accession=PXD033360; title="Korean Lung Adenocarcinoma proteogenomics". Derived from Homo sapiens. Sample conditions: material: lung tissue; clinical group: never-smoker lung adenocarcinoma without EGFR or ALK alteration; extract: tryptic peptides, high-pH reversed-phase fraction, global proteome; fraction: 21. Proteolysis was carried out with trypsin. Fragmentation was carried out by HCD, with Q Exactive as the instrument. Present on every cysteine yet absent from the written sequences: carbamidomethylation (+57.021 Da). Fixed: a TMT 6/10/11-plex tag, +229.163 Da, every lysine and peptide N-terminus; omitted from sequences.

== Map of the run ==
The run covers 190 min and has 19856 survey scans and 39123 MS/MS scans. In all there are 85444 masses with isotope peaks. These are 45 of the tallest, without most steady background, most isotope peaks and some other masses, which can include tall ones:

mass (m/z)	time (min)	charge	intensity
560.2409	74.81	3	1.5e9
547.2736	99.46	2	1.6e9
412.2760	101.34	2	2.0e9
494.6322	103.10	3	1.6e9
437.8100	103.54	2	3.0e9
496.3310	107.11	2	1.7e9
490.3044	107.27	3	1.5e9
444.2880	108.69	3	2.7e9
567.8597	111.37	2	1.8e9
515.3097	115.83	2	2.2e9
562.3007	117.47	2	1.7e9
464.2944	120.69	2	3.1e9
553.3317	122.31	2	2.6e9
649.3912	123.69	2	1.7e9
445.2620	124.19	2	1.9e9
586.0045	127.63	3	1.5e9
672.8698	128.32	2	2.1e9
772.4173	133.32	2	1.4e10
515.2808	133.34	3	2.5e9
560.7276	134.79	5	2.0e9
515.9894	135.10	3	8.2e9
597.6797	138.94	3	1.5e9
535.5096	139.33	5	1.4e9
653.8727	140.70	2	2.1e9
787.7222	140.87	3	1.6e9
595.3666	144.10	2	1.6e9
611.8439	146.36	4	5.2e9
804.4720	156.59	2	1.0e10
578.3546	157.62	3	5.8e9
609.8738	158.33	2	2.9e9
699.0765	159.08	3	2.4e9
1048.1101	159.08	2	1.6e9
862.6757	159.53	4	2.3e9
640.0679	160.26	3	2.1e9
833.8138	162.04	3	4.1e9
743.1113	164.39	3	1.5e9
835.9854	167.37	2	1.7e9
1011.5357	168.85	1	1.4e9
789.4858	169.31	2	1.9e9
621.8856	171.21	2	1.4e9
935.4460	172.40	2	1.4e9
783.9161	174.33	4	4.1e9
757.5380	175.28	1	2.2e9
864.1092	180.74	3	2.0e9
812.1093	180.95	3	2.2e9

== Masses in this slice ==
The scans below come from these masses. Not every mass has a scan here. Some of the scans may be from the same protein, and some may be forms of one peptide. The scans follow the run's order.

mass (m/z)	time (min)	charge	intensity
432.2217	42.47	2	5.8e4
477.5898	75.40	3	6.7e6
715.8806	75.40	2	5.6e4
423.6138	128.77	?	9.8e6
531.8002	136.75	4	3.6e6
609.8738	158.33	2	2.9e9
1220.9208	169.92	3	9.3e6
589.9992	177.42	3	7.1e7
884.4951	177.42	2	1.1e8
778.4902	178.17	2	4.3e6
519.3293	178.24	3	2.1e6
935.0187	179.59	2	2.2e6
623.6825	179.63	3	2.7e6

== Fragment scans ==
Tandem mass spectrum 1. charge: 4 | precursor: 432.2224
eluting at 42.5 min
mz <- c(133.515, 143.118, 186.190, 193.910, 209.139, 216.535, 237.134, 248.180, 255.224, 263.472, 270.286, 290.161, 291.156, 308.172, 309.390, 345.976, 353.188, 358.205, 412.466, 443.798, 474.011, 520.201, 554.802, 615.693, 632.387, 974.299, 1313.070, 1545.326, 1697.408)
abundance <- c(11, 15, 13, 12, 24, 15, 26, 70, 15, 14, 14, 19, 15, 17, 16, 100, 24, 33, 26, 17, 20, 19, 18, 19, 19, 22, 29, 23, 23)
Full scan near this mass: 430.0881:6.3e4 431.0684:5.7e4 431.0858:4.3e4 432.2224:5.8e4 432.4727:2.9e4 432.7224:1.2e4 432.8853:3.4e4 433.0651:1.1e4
Assignments: -
Leading candidate: unknown

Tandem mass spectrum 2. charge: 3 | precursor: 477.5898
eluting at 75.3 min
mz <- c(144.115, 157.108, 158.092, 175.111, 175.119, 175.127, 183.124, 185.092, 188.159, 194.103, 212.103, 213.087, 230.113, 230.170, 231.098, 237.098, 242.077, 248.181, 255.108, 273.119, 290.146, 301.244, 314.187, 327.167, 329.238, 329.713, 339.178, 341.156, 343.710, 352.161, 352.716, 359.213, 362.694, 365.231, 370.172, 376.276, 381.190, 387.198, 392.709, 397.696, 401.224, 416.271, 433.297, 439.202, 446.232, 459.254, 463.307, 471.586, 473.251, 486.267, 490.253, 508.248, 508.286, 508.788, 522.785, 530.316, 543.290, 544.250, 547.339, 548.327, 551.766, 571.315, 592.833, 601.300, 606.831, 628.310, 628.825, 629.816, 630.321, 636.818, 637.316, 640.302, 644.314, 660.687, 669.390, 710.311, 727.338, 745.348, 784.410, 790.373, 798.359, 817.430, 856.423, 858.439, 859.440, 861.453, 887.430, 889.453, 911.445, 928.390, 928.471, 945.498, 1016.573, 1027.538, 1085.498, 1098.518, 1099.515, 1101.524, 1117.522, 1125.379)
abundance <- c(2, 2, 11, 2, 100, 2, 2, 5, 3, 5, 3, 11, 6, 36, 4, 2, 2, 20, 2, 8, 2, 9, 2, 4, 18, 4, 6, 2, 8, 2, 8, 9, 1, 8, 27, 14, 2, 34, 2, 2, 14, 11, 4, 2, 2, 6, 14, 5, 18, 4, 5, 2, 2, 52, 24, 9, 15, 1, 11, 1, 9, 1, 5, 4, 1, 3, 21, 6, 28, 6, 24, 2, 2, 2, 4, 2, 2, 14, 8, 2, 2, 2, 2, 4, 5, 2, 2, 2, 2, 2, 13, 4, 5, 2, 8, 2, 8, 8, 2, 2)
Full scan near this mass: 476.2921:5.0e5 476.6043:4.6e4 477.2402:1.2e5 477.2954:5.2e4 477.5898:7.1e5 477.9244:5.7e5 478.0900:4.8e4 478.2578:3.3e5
Assignments:
m/z 157.11: y1-H2O
m/z 158.09: y1-NH3
m/z 175.12: y1
m/z 185.09: int. PD-CO
m/z 194.10: y3++
m/z 213.09: int. PD
m/z 230.17: whole tag
m/z 273.12: y2-NH3
m/z 290.15: y2
m/z 301.24: a1
m/z 329.24: b1
m/z 343.71: b4++
m/z 370.17: y3-NH3
m/z 387.20: y3
m/z 392.71: b5-NH3++
m/z 401.22: b5++
m/z 416.27: b2
m/z 471.59: precursor-H2O+++
m/z 473.25: b7++
m/z 486.27: y4
m/z 508.25: y9++
m/z 522.79: b8++
m/z 530.32: b3
m/z 543.29: y5
m/z 551.77: y10++
m/z 571.32: b9++
m/z 628.83: b10++
m/z 630.32: y6
m/z 669.39: b4-NH3
m/z 727.34: y7-H2O
m/z 745.35: y7
m/z 784.41: b5-NH3
m/z 928.47: b7-NH3
m/z 945.50: b7
m/z 1027.54: b8-NH3
m/z 1085.50: y10-NH3
Leading candidate: VSNRDSGVPDR
Conf.: 99%
From: Immunoglobulin kappa variable 2-30 (IGKV2-30, P06310)

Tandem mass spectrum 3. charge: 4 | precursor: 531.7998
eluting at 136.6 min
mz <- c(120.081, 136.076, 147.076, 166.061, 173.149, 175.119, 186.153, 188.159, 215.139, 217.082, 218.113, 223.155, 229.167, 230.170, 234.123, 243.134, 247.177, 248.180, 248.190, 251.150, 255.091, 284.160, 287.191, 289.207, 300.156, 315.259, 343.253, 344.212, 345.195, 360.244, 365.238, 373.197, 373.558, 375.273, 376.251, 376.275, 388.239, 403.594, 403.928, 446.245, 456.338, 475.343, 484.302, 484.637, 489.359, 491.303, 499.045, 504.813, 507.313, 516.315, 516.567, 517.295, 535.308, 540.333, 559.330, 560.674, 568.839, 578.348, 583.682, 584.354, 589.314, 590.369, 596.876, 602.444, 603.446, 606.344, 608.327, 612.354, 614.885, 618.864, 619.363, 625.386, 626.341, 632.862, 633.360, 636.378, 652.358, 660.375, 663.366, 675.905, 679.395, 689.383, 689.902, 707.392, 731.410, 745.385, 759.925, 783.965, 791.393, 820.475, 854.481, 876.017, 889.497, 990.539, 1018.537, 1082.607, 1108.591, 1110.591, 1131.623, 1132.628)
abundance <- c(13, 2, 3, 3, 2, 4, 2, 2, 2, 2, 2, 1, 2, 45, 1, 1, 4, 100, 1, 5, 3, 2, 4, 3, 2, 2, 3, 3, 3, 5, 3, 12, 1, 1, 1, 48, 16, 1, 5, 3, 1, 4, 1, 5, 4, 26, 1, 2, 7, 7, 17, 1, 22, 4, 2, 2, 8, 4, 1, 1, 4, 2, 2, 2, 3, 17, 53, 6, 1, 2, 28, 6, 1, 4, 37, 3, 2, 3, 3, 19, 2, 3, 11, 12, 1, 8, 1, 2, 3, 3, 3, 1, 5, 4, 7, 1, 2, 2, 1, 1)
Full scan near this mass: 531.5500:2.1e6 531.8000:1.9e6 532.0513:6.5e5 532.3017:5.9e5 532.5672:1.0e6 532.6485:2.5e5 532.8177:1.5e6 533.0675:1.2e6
Assignments: -
Leading candidate: no reliable match

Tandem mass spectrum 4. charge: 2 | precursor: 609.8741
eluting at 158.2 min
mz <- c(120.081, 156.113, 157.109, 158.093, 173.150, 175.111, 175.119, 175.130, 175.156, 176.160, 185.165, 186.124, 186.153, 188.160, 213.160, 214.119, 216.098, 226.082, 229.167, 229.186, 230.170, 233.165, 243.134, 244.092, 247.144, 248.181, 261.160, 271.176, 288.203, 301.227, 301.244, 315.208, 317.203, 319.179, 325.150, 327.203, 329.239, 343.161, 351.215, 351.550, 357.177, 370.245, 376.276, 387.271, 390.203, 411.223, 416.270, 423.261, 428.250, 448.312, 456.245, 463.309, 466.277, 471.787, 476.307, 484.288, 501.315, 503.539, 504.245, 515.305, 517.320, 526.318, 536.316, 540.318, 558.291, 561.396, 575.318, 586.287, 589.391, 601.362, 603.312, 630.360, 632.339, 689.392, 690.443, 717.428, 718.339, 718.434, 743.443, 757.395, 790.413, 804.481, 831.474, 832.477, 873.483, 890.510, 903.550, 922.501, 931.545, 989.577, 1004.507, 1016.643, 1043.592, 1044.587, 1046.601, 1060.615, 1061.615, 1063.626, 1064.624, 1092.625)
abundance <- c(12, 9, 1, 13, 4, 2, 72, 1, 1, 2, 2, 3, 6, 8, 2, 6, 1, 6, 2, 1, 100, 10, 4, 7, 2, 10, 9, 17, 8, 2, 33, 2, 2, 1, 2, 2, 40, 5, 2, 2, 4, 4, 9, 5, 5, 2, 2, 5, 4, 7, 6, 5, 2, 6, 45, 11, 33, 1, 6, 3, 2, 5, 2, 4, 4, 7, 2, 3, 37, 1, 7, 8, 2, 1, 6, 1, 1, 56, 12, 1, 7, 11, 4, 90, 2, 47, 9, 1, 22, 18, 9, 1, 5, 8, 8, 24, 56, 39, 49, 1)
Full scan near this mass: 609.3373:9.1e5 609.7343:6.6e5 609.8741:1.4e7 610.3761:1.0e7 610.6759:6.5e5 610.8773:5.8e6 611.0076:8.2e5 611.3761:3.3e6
Assignments:
m/z 120.08: F immonium
m/z 157.11: y1-H2O
m/z 158.09: y1-NH3
m/z 175.12: y1
m/z 185.17: int. VI-CO
m/z 186.12: int. NV-CO
m/z 213.16: int. VI
m/z 214.12: int. NV
m/z 216.10: int. EN-CO
m/z 226.08: int. EN-H2O
m/z 230.17: whole tag
m/z 233.17: int. FL-CO
m/z 243.13: int. LE
m/z 244.09: int. EN
m/z 261.16: int. FL
m/z 271.18: y2-NH3
m/z 288.20: y2
m/z 301.24: a1
m/z 325.15: int. ENV-H2O
m/z 327.20: int. NVI
m/z 329.24: b1
m/z 343.16: int. ENV
m/z 357.18: int. LEN
m/z 370.25: y3-NH3
m/z 387.27: y3
m/z 390.20: int. FLE
m/z 448.31: a2
m/z 456.25: int. LENV
m/z 476.31: b2
m/z 484.29: y4-NH3
m/z 501.32: y4
m/z 504.25: int. FLEN
m/z 561.40: a3
m/z 589.39: b3
m/z 601.36: precursor-NH3++
m/z 630.36: y5
m/z 690.44: a4
m/z 718.43: b4
m/z 743.44: y6
m/z 804.48: a5
m/z 832.48: b5
m/z 873.48: y7-NH3
m/z 890.51: y7
m/z 903.55: a6
m/z 931.55: b6
Leading candidate: VFLENVIR
Conf.: 99%
From: Histone H4 (H4C1, P62805)

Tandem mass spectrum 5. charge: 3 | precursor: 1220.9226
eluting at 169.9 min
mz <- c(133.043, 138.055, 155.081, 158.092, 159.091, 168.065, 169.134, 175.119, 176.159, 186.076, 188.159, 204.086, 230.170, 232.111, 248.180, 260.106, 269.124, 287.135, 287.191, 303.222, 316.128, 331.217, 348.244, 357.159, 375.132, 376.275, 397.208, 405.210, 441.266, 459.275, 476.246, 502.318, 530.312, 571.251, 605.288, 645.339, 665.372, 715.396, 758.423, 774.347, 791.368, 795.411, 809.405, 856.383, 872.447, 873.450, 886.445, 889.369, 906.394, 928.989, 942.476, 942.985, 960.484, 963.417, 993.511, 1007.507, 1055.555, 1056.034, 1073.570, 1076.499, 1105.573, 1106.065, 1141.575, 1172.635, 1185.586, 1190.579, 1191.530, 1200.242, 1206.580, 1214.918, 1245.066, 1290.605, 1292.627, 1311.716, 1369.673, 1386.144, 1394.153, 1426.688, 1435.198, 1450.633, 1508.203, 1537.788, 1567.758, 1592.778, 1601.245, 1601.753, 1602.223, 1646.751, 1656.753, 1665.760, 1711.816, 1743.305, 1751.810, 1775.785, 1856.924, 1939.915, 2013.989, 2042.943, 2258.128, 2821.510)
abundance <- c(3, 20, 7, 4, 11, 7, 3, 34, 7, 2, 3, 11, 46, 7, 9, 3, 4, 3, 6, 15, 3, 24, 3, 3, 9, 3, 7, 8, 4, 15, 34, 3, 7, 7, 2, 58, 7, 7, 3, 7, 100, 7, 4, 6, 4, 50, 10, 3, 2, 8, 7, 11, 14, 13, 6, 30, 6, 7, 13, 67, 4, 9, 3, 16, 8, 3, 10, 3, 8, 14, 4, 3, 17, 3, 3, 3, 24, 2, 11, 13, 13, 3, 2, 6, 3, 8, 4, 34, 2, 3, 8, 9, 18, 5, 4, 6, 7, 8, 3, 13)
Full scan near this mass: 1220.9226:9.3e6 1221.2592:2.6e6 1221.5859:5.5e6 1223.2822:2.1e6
Assignments:
m/z 133.04: C(cam) immonium
m/z 155.08: int. PG
m/z 158.09: y1-NH3
m/z 159.09: W immonium
m/z 175.12: y1
m/z 230.17: whole tag
m/z 232.11: int. VC-CO
m/z 260.11: int. VC
m/z 287.14: y2-NH3
m/z 303.22: a1
m/z 316.13: int. WE
m/z 331.22: b1
m/z 357.16: int. PVC
m/z 375.13: int. CVD
m/z 397.21: int. PGIE
m/z 405.21: y3
m/z 441.27: b2-H2O
m/z 459.28: b2
m/z 476.25: y4
m/z 502.32: a3
m/z 530.31: b3
m/z 571.25: int. PVCVD
m/z 605.29: y5
m/z 645.34: b4
m/z 758.42: b5
m/z 774.35: y6-NH3
m/z 791.37: y6
m/z 809.41: b12++
m/z 873.45: b6
m/z 886.45: b14++
m/z 889.37: y7-NH3
m/z 906.39: y7
m/z 942.48: b7-H2O
m/z 942.99: b15++
m/z 960.48: b7
m/z 963.42: y8
m/z 1007.51: b16++
m/z 1055.56: b8-H2O
m/z 1056.03: b17++
m/z 1073.57: b8
m/z 1076.50: y9
m/z 1105.57: b18++
m/z 1172.64: b9
m/z 1185.59: b19++
m/z 1191.53: y10
m/z 1214.92: precursor-NH3+++
m/z 1290.61: y11
m/z 1292.63: b21++
m/z 1311.72: b10-NH3
m/z 1394.15: y24++
m/z 1426.69: b24-NH3++
m/z 1435.20: b24++
m/z 1450.63: y12
m/z 1508.20: y26++
m/z 1601.25: y28++
m/z 1601.75: y28++ isotope
m/z 1646.75: y14
m/z 1656.75: y29-NH3++
m/z 1743.31: b29++
m/z 1775.79: y15
m/z 2013.99: b16
m/z 2042.94: y18
Leading candidate: TQADLDSLVRECPGIEPVCVDLGDWEATER as its M+1 isotope
Conf.: 99%
From: L-xylulose reductase (DCXR, Q7Z4W1)

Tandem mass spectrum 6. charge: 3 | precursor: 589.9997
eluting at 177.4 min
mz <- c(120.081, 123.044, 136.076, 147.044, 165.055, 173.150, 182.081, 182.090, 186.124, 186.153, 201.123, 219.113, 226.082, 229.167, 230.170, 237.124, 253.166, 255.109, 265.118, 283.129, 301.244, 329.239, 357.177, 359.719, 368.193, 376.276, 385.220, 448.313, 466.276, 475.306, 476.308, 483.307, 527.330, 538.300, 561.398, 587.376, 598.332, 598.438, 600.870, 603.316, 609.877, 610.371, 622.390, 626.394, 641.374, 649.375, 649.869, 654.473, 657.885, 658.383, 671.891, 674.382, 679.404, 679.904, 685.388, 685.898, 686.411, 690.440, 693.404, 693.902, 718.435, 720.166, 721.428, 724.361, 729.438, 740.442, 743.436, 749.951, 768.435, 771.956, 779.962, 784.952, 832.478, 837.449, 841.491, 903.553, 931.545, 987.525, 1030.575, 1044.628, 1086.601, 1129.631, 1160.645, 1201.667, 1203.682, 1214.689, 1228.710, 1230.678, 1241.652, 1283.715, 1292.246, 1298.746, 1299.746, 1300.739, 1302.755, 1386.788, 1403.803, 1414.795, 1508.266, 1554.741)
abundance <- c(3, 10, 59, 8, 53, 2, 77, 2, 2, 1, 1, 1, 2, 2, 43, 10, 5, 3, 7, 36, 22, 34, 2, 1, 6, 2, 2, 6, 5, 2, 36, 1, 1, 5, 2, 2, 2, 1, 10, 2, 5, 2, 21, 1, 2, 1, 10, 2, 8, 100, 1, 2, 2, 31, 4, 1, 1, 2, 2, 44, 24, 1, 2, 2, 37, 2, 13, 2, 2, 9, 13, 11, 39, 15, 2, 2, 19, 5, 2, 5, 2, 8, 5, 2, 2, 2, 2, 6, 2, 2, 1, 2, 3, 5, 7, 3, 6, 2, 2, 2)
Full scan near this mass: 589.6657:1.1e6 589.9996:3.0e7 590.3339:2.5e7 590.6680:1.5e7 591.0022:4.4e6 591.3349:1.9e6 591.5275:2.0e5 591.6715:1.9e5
Compared with scan 4, the neutral mass is about 549.24 Da heavier. The peaks in common include scan 4's b1, b2, b4, b5 and b6. Shifted by that mass: that scan's y1 to 724.36 (y6 here), y2 to 837.45 (y7 here).
Assignments:
m/z 120.08: F immonium
m/z 136.08: Y immonium
m/z 182.08: y1
m/z 201.12: int. VT
m/z 230.17: whole tag
m/z 265.12: y2-H2O
m/z 283.13: y2
m/z 301.24: a1
m/z 329.24: b1
m/z 357.18: int. LEN
m/z 385.22: int. IRD
m/z 448.31: a2
m/z 476.31: b2
m/z 483.31: int. NVIR
m/z 561.40: a3
m/z 600.87: b8++
m/z 649.38: b9-H2O++
m/z 649.87: b9-NH3++
m/z 658.38: b9++
m/z 685.39: b10-NH3++
m/z 690.44: a4
m/z 693.90: b10++
m/z 718.44: b4
m/z 724.36: y6
m/z 743.44: b11++
m/z 784.95: b12-H2O++
m/z 832.48: b5
m/z 837.45: y7
m/z 903.55: a6
m/z 931.55: b6
m/z 1044.63: b7
m/z 1386.79: b10
Leading candidate: VFLENVIRDAVTY
Conf.: 99%
From: Histone H4 (H4C1, P62805)

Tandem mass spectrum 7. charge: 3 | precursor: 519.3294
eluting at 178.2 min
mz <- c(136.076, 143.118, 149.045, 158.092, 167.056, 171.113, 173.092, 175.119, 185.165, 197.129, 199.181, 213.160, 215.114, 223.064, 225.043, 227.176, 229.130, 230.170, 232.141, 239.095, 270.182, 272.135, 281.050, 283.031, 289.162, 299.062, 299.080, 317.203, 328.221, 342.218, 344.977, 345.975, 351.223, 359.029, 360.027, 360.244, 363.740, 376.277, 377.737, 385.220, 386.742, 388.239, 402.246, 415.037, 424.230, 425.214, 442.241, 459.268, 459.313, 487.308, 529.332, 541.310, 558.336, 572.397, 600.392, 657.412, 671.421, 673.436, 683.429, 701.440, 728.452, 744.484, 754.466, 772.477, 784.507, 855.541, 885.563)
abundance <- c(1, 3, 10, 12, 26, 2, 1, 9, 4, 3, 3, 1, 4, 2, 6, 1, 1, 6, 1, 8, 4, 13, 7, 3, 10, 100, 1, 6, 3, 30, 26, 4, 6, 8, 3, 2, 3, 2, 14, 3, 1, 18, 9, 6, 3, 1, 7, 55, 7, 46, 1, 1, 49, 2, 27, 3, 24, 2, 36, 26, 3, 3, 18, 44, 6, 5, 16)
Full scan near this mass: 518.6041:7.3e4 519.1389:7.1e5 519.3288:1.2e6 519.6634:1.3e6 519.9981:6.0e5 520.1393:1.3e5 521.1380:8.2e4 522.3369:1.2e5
Assignments:
m/z 143.12: int. AV-CO
m/z 158.09: y1-NH3
m/z 171.11: int. AV
m/z 173.09: int. TA
m/z 175.12: y1
m/z 185.17: int. VL-CO
m/z 199.18: int. LI-CO
m/z 213.16: int. VL
m/z 215.11: y2-NH3
m/z 227.18: int. LI
m/z 230.17: whole tag
m/z 232.14: y2
m/z 270.18: int. IVG
m/z 272.14: y3-NH3
m/z 289.16: y3
m/z 317.20: b1
m/z 360.24: a2
m/z 385.22: y4-NH3
m/z 388.24: b2
m/z 402.25: y4
m/z 442.24: y5-NH3
m/z 459.27: y5
m/z 459.31: a3
m/z 487.31: b3
m/z 541.31: y6-NH3
m/z 558.34: y6
m/z 572.40: a4
m/z 600.39: b4
m/z 671.42: y7
m/z 683.43: b5-H2O
m/z 701.44: b5
m/z 744.48: a6
m/z 754.47: b6-H2O
m/z 772.48: b6
m/z 784.51: y8
m/z 855.54: y9
m/z 885.56: b7
Leading candidate: SAVLTALIVGLGGR
Conf.: 99%
From: Structural maintenance of chromosomes protein 6 (SMC6, Q96SB8)

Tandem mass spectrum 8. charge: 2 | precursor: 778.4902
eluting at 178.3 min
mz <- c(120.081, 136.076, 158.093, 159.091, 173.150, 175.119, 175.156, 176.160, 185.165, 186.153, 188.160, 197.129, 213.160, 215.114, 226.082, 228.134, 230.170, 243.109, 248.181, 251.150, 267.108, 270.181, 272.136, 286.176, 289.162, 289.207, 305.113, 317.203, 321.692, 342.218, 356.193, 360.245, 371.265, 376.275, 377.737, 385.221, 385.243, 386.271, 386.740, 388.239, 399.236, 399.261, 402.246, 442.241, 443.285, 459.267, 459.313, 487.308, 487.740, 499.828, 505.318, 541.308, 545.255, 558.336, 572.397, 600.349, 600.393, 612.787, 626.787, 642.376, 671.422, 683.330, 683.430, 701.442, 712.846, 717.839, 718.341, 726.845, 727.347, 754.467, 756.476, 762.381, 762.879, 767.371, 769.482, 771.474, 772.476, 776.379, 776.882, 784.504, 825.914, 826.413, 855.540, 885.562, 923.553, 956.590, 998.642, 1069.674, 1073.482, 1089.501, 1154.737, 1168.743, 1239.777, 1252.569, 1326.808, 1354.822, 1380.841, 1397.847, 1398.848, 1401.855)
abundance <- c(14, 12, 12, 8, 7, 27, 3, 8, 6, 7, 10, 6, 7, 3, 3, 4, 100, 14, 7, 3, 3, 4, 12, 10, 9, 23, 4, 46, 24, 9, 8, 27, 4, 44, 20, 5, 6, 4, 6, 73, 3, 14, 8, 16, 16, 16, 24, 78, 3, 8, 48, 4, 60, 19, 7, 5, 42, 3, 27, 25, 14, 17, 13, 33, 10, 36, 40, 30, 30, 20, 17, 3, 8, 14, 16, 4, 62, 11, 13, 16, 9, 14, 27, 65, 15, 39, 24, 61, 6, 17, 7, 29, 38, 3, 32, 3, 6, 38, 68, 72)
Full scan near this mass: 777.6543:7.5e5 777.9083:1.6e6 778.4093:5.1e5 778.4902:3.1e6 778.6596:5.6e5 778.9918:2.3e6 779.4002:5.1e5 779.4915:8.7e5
The same neutral mass as scan 7, in a different charge state and at about the same time. The peaks in common include scan 7's y1, y3, y4, y5, y6, y7, y8 and y9.
Assignments:
m/z 158.09: y1-NH3
m/z 175.12: y1
m/z 185.17: int. VL-CO
m/z 213.16: int. VL
m/z 215.11: y2-NH3
m/z 228.13: int. GLG
m/z 230.17: whole tag
m/z 270.18: int. IVG
m/z 272.14: y3-NH3
m/z 286.18: int. LTA
m/z 289.16: y3
m/z 289.21: a1
m/z 317.20: b1
m/z 360.25: a2
m/z 385.22: y4-NH3
m/z 385.24: int. AVLT
m/z 388.24: b2
m/z 399.26: int. LTAL
m/z 402.25: y4
m/z 442.24: y5-NH3
m/z 459.27: y5
m/z 459.31: a3
m/z 487.31: b3
m/z 541.31: y6-NH3
m/z 558.34: y6
m/z 572.40: a4
m/z 600.39: b4
m/z 671.42: y7
m/z 683.43: b5-H2O
m/z 701.44: b5
m/z 754.47: b6-H2O
m/z 769.48: precursor-H2O++
m/z 772.48: b6
m/z 784.50: y8
m/z 855.54: y9
m/z 885.56: b7
m/z 956.59: y10
m/z 998.64: b8
m/z 1069.67: y11
m/z 1154.74: b10
m/z 1168.74: y12
m/z 1239.78: y13
Leading candidate: SAVLTALIVGLGGR
Conf.: 99%
From: Structural maintenance of chromosomes protein 6 (SMC6, Q96SB8)

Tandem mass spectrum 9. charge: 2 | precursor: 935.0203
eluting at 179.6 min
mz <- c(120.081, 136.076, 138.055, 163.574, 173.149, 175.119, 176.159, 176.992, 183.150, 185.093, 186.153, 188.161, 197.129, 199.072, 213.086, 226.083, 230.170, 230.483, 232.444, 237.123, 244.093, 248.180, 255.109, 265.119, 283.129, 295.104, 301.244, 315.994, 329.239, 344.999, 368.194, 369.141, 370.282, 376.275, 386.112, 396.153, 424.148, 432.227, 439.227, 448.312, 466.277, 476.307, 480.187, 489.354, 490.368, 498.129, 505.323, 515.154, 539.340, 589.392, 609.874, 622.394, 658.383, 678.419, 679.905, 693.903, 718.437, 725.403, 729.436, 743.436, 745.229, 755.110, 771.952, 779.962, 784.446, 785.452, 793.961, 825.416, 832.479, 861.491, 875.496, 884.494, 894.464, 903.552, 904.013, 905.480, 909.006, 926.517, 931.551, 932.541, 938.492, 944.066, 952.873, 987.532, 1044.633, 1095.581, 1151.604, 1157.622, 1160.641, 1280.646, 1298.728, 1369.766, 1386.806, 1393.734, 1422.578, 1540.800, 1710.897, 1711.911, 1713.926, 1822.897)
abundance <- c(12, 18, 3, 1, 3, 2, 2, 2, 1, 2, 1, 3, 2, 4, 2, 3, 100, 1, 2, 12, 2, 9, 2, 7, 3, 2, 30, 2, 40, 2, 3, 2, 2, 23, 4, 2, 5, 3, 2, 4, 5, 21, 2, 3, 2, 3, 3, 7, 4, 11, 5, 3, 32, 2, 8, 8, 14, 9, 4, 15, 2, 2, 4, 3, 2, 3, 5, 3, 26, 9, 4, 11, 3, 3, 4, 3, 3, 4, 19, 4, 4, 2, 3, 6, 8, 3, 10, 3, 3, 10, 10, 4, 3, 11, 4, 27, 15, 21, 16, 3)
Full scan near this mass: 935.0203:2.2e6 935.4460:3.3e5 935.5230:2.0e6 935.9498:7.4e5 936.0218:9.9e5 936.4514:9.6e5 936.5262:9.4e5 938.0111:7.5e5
Compared with scan 6, the neutral mass is about 101.05 Da heavier. Recurring here: scan 6's b4, b5, b6, b7, b9++, b10, b10++ and b11++. Shifted by that mass: scan 6's y1 to 283.13 (y2 here), y6 to 825.42 (y7 here), y7 to 938.49 (y8 here).
Assignments:
m/z 120.08: F immonium
m/z 136.08: Y immonium
m/z 226.08: int. EN-H2O
m/z 230.17: whole tag
m/z 244.09: int. EN
m/z 265.12: y2-H2O
m/z 283.13: y2
m/z 301.24: a1
m/z 329.24: b1
m/z 448.31: a2
m/z 476.31: b2
m/z 589.39: b3
m/z 658.38: b9++
m/z 693.90: b10++
m/z 718.44: b4
m/z 743.44: b11++
m/z 785.45: b12-NH3++
m/z 793.96: b12++
m/z 825.42: y7
m/z 832.48: b5
m/z 875.50: b13++
m/z 903.55: a6
m/z 926.52: precursor-NH3++
m/z 931.55: b6
m/z 938.49: y8
m/z 1044.63: b7
m/z 1151.60: y10
m/z 1280.65: y11
m/z 1298.73: b9-NH3
m/z 1369.77: b10-NH3
m/z 1386.81: b10
m/z 1393.73: y12
m/z 1540.80: y13
Leading candidate: VFLENVIRDAVTYT
Conf.: 99%
From: Histone H4 (H4C1, P62805)

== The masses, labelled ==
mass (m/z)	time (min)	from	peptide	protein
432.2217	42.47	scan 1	unknown	-
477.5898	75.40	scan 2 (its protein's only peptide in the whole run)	VSNRDSGVPDR	IGKV2-30 (rests on one peptide)
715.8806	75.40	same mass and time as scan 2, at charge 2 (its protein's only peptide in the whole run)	VSNRDSGVPDR	IGKV2-30 (rests on one peptide)
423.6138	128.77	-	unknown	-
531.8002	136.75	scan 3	unknown	-
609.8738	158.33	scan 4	VFLENVIR	H4C1
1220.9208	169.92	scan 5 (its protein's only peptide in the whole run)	TQADLDSLVRECPGIEPVCVDLGDWEATER as its M+1 isotope	DCXR (rests on one peptide)
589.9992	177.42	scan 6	VFLENVIRDAVTY	H4C1
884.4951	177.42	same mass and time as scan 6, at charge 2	VFLENVIRDAVTY	H4C1
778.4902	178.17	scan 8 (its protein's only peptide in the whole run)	SAVLTALIVGLGGR	SMC6 (rests on one peptide)
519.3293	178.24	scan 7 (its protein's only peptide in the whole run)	SAVLTALIVGLGGR	SMC6 (rests on one peptide)
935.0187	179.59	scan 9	VFLENVIRDAVTYT	H4C1
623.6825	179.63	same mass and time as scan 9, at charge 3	VFLENVIRDAVTYT	H4C1

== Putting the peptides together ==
- Scans 4, 6 and 9: 3 peptides of Histone H4 (H4C1, P62805). These scans cover residues 61-74 of its 103 residues.